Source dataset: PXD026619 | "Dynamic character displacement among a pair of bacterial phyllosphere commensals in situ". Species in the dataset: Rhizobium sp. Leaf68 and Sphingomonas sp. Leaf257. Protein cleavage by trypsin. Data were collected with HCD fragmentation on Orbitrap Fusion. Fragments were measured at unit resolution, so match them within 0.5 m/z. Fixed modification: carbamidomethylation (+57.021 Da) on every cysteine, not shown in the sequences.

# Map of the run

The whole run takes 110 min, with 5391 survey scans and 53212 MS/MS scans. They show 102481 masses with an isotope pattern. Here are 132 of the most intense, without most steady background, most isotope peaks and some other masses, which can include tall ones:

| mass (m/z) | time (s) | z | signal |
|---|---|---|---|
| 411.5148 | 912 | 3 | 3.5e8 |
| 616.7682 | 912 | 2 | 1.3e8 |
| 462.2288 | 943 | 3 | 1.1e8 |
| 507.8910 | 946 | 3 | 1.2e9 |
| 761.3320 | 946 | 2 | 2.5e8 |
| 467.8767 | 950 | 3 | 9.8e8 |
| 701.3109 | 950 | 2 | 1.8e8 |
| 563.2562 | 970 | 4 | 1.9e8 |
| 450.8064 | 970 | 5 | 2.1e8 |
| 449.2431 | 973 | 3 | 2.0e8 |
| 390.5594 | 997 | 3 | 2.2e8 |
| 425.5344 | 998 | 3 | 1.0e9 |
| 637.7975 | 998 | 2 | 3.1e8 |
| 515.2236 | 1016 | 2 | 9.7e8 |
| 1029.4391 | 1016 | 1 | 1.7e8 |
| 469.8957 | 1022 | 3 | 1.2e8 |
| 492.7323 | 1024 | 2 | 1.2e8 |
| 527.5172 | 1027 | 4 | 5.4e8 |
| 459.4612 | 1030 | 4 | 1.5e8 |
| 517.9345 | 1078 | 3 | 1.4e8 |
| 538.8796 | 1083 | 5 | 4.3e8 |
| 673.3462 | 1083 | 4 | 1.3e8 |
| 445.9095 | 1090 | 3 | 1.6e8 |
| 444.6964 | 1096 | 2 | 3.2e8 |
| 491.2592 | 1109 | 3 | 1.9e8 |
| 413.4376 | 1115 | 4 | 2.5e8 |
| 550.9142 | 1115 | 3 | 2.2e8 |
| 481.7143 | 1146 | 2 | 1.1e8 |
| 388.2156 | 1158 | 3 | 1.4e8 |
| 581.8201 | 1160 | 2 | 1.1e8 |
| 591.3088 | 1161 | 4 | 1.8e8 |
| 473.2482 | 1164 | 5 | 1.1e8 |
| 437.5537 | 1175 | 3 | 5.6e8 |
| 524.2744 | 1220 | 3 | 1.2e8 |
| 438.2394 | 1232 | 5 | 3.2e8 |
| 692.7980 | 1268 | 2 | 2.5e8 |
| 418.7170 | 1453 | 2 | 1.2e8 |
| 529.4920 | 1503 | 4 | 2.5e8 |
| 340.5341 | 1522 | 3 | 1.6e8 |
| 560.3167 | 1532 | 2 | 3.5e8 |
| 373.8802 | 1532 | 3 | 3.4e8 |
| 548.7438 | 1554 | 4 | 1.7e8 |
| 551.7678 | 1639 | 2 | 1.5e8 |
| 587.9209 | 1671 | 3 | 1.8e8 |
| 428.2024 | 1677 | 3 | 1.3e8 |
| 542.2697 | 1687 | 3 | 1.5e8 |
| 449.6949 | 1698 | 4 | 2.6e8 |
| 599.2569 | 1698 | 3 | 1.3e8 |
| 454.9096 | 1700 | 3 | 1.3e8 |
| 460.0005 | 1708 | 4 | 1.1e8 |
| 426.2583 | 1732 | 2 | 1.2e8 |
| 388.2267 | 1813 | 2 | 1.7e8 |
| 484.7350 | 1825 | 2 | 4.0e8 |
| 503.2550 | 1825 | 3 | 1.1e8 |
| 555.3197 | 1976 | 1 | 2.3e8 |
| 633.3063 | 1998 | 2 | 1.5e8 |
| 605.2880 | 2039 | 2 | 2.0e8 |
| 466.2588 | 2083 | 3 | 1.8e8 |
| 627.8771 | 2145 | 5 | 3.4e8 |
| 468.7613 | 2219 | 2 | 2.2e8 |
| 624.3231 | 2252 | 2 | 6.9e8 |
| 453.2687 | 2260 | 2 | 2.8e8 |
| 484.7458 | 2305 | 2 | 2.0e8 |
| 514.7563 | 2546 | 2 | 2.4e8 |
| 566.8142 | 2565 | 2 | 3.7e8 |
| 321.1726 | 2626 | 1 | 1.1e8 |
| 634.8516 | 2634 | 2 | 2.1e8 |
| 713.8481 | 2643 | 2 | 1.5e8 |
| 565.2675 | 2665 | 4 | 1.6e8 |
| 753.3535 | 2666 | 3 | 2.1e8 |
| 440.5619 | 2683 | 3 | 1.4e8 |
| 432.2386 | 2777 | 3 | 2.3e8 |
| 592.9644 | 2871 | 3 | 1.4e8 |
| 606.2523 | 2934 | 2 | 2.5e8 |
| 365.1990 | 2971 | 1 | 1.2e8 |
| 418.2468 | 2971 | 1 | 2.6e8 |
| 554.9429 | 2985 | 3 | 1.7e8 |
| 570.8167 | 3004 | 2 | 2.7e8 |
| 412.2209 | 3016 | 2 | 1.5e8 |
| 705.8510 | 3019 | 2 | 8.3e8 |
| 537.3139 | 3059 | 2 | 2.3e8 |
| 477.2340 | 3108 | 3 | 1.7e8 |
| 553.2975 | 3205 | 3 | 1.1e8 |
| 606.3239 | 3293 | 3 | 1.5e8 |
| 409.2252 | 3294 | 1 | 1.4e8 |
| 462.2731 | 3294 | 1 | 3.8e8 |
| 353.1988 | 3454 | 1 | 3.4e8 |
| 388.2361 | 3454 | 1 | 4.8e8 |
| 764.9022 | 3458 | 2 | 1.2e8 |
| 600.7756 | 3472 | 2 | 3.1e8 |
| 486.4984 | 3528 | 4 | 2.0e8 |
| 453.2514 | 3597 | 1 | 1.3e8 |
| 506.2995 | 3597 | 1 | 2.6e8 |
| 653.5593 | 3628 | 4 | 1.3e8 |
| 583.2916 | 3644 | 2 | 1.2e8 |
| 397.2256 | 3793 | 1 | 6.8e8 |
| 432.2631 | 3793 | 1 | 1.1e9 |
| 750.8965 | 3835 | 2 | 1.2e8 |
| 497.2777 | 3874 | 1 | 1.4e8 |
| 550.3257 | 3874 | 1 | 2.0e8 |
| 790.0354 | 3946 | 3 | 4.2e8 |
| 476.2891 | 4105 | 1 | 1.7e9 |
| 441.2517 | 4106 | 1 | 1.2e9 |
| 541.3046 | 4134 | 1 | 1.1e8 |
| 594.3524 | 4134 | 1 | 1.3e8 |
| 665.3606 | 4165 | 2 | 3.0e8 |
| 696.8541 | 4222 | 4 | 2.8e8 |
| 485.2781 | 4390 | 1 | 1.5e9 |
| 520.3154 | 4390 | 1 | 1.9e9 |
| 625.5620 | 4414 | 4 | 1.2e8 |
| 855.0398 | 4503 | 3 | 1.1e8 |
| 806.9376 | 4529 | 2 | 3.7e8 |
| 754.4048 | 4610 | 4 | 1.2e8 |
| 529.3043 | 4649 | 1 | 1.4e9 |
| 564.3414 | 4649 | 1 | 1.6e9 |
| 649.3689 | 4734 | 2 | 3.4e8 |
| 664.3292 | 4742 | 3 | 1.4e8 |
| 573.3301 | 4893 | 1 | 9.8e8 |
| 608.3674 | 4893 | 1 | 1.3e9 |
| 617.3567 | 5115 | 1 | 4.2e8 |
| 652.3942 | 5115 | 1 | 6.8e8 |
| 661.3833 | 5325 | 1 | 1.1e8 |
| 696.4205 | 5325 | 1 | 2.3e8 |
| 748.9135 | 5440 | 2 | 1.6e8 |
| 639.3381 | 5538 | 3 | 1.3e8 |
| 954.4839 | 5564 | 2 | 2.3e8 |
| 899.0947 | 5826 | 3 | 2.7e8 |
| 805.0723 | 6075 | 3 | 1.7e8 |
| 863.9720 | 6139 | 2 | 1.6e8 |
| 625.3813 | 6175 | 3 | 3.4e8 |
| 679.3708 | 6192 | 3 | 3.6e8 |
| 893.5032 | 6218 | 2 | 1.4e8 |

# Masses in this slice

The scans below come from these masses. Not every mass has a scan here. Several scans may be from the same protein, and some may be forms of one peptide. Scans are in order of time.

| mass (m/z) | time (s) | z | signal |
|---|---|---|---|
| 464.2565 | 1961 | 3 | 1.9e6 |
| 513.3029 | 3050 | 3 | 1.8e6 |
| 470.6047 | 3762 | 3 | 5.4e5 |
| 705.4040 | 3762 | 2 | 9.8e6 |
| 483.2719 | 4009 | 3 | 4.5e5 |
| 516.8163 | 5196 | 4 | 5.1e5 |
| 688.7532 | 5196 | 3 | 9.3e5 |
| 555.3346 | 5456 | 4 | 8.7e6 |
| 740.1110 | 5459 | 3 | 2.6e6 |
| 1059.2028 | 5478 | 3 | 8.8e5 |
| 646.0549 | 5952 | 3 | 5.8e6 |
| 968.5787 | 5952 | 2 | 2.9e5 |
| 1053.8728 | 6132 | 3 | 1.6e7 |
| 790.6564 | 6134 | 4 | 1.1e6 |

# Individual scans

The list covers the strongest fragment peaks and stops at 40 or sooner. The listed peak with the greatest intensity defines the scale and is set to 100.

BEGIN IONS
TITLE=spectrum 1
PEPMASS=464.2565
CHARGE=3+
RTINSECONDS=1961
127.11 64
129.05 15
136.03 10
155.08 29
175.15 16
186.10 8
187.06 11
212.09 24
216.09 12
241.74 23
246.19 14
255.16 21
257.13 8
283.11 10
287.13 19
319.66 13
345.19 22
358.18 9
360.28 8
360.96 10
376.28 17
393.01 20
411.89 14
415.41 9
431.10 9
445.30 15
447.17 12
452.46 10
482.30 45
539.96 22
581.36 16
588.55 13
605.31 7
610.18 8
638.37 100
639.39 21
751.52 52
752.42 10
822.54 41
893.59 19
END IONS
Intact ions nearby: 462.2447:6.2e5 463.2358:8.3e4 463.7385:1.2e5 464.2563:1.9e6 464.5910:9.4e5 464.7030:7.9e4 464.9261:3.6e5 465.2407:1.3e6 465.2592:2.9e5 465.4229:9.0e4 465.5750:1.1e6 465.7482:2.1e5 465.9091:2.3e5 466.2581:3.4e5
What each peak is:
127.11  a2
155.08  b2
175.15  y1
212.09  b3
241.74  y4 2+
246.19  y2
255.16  a4
283.11  b4
345.19  y3
376.28  y7 2+
411.89  y8 2+
445.30  y14 3+
447.17  y9 2+
482.30  y4
581.36  y5
638.37  y6
639.39  y6 isotope
751.52  y7
752.42  y7 isotope
822.54  y8
893.59  y9
Best match: GPGATNAAIGVHVAR (0.99)
Source protein: Thiamine pyrophosphate-binding protein (N4G62_13000, A0ABU5LSQ9, Sphingomonas sanguinis)

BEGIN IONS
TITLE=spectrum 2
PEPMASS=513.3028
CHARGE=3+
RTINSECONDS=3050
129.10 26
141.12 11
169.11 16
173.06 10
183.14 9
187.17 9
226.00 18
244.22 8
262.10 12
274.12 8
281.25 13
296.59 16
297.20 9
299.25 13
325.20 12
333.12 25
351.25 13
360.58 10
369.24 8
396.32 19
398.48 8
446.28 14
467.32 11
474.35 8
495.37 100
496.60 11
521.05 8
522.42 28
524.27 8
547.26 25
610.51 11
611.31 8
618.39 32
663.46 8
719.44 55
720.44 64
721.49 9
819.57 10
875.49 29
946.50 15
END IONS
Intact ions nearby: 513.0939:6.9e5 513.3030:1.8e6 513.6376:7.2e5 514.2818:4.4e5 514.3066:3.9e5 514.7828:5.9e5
What each peak is:
129.10  y1-H2O
183.14  b2-NH3
244.22  y2-H2O
262.10  y2
281.25  b3-H2O
299.25  b3
333.12  y3
396.32  b4
446.28  y4
467.32  a5
495.37  b5
522.42  y11 2+
547.26  y5
618.39  y6
663.46  b7
719.44  y7
720.44  b8
721.49  b8 isotope
819.57  b9
875.49  y9
946.50  y10
Best match: KAVPVPAGVTATIADK (0.99)
Source protein: Large ribosomal subunit protein uL6 (rplF, A0A147ITQ4, Sphingomonas sanguinis)

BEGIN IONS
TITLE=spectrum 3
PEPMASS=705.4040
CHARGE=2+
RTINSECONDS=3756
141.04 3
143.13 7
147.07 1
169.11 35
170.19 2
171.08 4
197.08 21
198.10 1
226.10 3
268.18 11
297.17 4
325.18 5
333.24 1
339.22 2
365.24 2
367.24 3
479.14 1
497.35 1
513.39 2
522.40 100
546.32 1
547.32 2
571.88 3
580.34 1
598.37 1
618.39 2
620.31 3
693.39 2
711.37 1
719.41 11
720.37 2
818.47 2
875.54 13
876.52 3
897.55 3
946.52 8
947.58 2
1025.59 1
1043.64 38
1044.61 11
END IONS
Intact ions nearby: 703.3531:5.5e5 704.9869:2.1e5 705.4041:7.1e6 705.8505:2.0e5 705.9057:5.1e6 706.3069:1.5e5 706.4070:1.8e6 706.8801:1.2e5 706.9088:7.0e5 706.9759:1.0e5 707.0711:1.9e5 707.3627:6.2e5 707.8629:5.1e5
Relative to scan 2, this peptide measures about 128.09 Da lighter. Shared peaks include scan 2's y3, y5, y6, y7, y9 and y11 2+. Shifted by that mass: scan 2's b3 to 171.08 (b2 here), b4 to 268.18 (b3 here), b5 to 367.24 (b4 here), y10 to 818.47 (y8 here).
What each peak is:
143.13  a2
147.07  y1
171.08  b2
268.18  b3
333.24  y3
339.22  a4
367.24  b4
513.39  y11-H2O 2+
522.40  y11 2+
547.32  y5
571.88  y12 2+
618.39  y6
620.31  y13 2+
719.41  y7
720.37  y7 isotope
818.47  y8
875.54  y9
876.52  y9 isotope
1025.59  y11-H2O
1043.64  y11
1044.61  y11 isotope
Best match: AVPVPAGVTATIADK (0.99)
Source protein: Large ribosomal subunit protein uL6 (rplF, A0A147ITQ4, Sphingomonas sanguinis)

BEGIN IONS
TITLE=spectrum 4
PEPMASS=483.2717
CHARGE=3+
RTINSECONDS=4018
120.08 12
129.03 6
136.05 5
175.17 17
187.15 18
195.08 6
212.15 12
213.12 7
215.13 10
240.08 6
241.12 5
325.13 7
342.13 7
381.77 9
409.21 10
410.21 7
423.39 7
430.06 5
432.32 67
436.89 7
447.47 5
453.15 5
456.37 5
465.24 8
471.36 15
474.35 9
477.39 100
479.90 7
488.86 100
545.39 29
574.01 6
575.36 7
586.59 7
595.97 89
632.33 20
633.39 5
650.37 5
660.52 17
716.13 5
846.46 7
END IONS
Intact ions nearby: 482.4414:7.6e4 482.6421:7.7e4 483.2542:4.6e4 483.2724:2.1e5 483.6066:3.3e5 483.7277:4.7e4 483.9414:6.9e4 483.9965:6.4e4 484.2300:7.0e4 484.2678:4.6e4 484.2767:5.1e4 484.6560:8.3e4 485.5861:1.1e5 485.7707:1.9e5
What each peak is: none
Best match: unknown

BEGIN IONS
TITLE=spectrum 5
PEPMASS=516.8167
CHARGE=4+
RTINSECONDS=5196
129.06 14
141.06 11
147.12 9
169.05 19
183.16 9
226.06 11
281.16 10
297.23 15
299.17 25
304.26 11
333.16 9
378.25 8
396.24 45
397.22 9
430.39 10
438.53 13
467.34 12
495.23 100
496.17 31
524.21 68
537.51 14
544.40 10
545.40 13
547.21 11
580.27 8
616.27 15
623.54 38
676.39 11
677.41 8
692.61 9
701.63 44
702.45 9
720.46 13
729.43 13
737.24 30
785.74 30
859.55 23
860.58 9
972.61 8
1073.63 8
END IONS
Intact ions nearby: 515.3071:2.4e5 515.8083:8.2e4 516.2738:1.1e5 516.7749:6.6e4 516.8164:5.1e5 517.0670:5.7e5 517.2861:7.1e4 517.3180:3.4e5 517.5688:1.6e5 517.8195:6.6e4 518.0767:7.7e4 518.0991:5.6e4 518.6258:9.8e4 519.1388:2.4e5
Against scan 2, this peptide measures about 526.35 Da heavier. Recurring here: that scan's b3, b4, b5 and b8. Shifted by that mass, divided by the ion's charge: that scan's y3 to 859.55 (y8 here), y4 to 972.61 (y9 here), y5 to 1073.63 (y10 here), y11 2+ to 785.74 (y16 2+ here).
What each peak is:
129.06  y1-H2O
147.12  y1
183.16  b2-NH3
281.16  b3-H2O
299.17  b3
333.16  y3
378.25  b4-H2O
396.24  b4
397.22  b4 isotope
430.39  y8 2+
467.34  a5
495.23  b5
496.17  b5 isotope
524.21  y16 3+
537.51  y10 2+
545.40  y5
547.21  b12 2+
623.54  y12 2+
701.63  y14 2+
720.46  b8
737.24  y15 2+
785.74  y16 2+
859.55  y8
860.58  y8 isotope
972.61  y9
1073.63  y10
Best match: KAVPVPAGVTATIADKVLSVK (0.99)
Source protein: Large ribosomal subunit protein uL6 (rplF, A0A147ITQ4, Sphingomonas sanguinis)

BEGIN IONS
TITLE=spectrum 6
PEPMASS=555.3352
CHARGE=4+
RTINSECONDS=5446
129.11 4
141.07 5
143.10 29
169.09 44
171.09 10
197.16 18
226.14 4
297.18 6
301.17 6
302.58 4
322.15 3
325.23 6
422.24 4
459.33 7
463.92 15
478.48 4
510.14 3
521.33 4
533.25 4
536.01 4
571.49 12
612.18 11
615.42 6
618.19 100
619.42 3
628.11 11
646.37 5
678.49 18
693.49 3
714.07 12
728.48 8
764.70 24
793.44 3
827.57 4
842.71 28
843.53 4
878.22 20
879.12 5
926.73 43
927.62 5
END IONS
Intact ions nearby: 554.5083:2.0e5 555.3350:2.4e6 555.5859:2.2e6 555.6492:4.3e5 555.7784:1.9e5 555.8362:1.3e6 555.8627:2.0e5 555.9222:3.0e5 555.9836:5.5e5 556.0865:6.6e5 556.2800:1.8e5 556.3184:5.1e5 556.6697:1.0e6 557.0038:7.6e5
What each peak is:
129.11  y1-H2O
143.10  a2
171.09  b2
226.14  y2-H2O
301.17  y3
478.48  y9 2+
536.01  y10 2+
571.49  y11 2+
615.42  y6
618.19  y19 3+
628.11  y12 2+
678.49  y13 2+
714.07  y14 2+
728.48  y7
764.70  y15 2+
793.44  b17-H2O 2+
827.57  y8
842.71  y17 2+
878.22  y18 2+
926.73  y19 2+
Best match: AVPVPAGVTATIADKVLSVKGPK (0.99)
Source protein: Large ribosomal subunit protein uL6 (rplF, A0A147ITQ4, Sphingomonas sanguinis)

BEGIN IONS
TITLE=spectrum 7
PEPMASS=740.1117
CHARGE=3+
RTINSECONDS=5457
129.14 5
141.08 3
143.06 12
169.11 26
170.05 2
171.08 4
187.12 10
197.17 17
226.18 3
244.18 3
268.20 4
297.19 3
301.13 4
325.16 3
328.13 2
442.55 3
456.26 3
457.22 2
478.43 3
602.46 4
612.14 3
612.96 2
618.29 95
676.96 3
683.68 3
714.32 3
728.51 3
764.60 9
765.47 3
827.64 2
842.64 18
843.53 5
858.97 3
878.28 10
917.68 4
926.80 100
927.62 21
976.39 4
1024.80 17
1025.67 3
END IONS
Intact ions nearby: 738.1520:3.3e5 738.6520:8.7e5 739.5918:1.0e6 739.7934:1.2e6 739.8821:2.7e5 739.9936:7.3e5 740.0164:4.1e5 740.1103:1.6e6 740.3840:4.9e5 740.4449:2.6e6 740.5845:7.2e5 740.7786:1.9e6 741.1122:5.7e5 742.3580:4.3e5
Same neutral mass as scan 6, in a different charge state and at about the same time. The peaks in common include scan 6's y7, y8, y9 2+, y15 2+, y17 2+, y18 2+, y19 2+ and y19 3+.
What each peak is:
129.14  y1-H2O
143.06  a2
171.08  b2
226.18  y2-H2O
244.18  y2
268.20  b3
301.13  y3
478.43  y9 2+
618.29  y19 3+
728.51  y7
764.60  y15 2+
827.64  y8
842.64  y17 2+
878.28  y18 2+
926.80  y19 2+
976.39  y20 2+
1024.80  y21 2+
Best match: AVPVPAGVTATIADKVLSVKGPK (0.99)
Source protein: Large ribosomal subunit protein uL6 (rplF, A0A147ITQ4, Sphingomonas sanguinis)

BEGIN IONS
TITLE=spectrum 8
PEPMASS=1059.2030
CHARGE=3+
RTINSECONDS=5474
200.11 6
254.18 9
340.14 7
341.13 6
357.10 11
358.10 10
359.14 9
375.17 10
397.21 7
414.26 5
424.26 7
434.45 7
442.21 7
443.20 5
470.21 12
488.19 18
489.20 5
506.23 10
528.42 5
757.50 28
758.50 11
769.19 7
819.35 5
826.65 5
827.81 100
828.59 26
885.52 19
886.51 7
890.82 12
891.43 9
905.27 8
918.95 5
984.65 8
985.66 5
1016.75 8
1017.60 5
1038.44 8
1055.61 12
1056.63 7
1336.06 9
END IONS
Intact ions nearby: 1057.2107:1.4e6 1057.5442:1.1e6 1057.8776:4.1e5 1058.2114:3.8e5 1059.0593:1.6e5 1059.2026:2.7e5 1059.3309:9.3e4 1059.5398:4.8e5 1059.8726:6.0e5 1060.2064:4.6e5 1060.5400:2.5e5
What each peak is:
254.18  b3-H2O
488.19  b5-H2O
489.20  b5-H2O isotope
506.23  b5
528.42  y10 2+
757.50  y7
758.50  y7 isotope
885.52  y8
886.51  y8 isotope
890.82  y25 3+
984.65  y9
985.66  y9 isotope
1016.75  y19 2+
1055.61  y10
1056.63  y10 isotope
1336.06  y25 2+
Best match: GTLSM(+15.99)PLADEITYDVQADAIAVQPANATKR (0.90)
Source protein: Large ribosomal subunit protein uL6 (rplF, A0A147ITQ4, Sphingomonas sanguinis)

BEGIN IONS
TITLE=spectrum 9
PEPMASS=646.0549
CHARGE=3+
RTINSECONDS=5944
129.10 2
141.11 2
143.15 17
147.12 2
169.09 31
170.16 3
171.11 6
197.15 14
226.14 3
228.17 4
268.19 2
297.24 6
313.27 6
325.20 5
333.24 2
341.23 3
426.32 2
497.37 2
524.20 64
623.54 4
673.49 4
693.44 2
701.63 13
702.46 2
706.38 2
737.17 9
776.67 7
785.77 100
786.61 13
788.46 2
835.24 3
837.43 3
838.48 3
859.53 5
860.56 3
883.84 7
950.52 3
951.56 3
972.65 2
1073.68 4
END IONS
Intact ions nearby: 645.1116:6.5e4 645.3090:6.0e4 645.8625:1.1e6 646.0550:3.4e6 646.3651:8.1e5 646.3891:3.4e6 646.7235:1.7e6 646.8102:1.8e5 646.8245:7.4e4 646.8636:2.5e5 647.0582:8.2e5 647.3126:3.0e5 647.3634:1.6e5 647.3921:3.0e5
Compared with scan 5, the neutral mass is about 128.09 Da lighter. Shared peaks include that scan's y1, y3, y8, y9, y10, y14 2+, y16 2+ and y16 3+. Shifted by that mass: scan 5's b3 to 171.11 (b2 here), b4 to 268.19 (b3 here).
What each peak is:
129.10  y1-H2O
143.15  a2
147.12  y1
171.11  b2
228.17  y2-H2O
268.19  b3
333.24  y3
524.20  y16 3+
701.63  y14 2+
737.17  y15 2+ or b16-H2O 2+
785.77  y16 2+
788.46  y7
835.24  y17 2+
859.53  y8
860.56  y8 isotope
883.84  y18 2+
972.65  y9
1073.68  y10
Best match: AVPVPAGVTATIADKVLSVK (0.99)
Source protein: Large ribosomal subunit protein uL6 (rplF, A0A147ITQ4, Sphingomonas sanguinis)

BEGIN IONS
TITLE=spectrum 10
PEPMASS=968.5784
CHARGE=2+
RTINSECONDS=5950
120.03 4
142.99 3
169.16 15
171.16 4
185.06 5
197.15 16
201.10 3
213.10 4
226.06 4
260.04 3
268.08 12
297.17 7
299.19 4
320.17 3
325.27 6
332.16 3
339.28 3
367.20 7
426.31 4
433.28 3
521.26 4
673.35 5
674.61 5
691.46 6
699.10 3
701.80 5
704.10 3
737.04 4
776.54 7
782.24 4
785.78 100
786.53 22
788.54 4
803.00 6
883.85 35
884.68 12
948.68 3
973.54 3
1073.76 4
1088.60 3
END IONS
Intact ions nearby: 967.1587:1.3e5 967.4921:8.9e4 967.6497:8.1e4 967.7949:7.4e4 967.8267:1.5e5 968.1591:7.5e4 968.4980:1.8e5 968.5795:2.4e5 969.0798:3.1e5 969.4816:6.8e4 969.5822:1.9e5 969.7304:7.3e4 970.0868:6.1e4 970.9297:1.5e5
Same neutral mass as scan 9, at another charge and at about the same time. Recurring here: scan 9's b2, b3, y7, y10, y16 2+ and y18 2+.
What each peak is:
171.16  b2
268.08  b3
339.28  a4
367.20  b4
691.46  b8
785.78  y16 2+
788.54  y7
883.85  y18 2+
1073.76  y10
Best match: AVPVPAGVTATIADKVLSVK (0.90)
Source protein: Large ribosomal subunit protein uL6 (rplF, A0A147ITQ4, Sphingomonas sanguinis)

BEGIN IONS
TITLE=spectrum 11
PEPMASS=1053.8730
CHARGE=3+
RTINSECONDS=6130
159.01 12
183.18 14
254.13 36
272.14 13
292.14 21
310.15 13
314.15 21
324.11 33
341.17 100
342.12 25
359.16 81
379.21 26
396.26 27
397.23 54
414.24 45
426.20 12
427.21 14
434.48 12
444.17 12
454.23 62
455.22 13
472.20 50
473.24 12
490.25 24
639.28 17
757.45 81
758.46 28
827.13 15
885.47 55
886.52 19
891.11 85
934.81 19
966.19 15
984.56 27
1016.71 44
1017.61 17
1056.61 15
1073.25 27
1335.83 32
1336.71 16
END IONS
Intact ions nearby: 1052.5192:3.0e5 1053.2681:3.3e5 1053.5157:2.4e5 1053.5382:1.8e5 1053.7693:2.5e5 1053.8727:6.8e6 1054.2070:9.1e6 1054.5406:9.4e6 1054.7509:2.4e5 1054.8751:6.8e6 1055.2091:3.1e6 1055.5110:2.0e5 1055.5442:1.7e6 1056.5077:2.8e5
Relative to scan 8, this peptide measures about 15.99 Da lighter. Shared peaks include scan 8's y7, y8, y9, y19 2+, y25 2+ and y25 3+. Shifted by that mass: that scan's b5 to 490.25.
What each peak is:
159.01  b2
254.13  b3-H2O
272.14  b3
341.17  b4-H2O
359.16  b4
379.21  y7 2+
472.20  b5-H2O
473.24  b5-H2O isotope
490.25  b5
757.45  y7
758.46  y7 isotope
827.13  y16 2+
885.47  y8
891.11  y25 3+
934.81  y26 3+
966.19  y18 2+
984.56  y9
1016.71  y19 2+
1073.25  y20 2+
1335.83  y25 2+
Best match: GTLSMPLADEITYDVQADAIAVQPANATKR (0.90)
Source protein: Large ribosomal subunit protein uL6 (rplF, A0A147ITQ4, Sphingomonas sanguinis)

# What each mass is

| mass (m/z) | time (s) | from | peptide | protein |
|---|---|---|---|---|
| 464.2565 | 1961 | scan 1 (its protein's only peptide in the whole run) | GPGATNAAIGVHVAR | Thiamine pyrophosphate-binding protein (A0ABU5LSQ9) (rests on one peptide) |
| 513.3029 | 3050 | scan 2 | KAVPVPAGVTATIADK | rplF |
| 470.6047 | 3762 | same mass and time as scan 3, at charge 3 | AVPVPAGVTATIADK | rplF |
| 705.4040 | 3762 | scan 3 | AVPVPAGVTATIADK | rplF |
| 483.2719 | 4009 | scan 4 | unlabelled | - |
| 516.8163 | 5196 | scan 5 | KAVPVPAGVTATIADKVLSVK | rplF |
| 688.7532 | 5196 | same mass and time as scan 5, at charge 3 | KAVPVPAGVTATIADKVLSVK | rplF |
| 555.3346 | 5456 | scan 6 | AVPVPAGVTATIADKVLSVKGPK | rplF |
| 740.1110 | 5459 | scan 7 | AVPVPAGVTATIADKVLSVKGPK | rplF |
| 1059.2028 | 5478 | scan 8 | GTLSM(+15.99)PLADEITYDVQADAIAVQPANATKR | rplF |
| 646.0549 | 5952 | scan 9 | AVPVPAGVTATIADKVLSVK | rplF |
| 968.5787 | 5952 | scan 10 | AVPVPAGVTATIADKVLSVK | rplF |
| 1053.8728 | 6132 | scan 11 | GTLSMPLADEITYDVQADAIAVQPANATKR | rplF |
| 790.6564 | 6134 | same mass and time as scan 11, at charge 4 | GTLSMPLADEITYDVQADAIAVQPANATKR | rplF |

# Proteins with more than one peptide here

- Scans 2, 3, 5, 6, 7, 8, 9, 10 and 11: 6 peptides of Large ribosomal subunit protein uL6 (rplF, A0A147ITQ4, Sphingomonas sanguinis). These scans cover residues 7-60 of its 177 residues.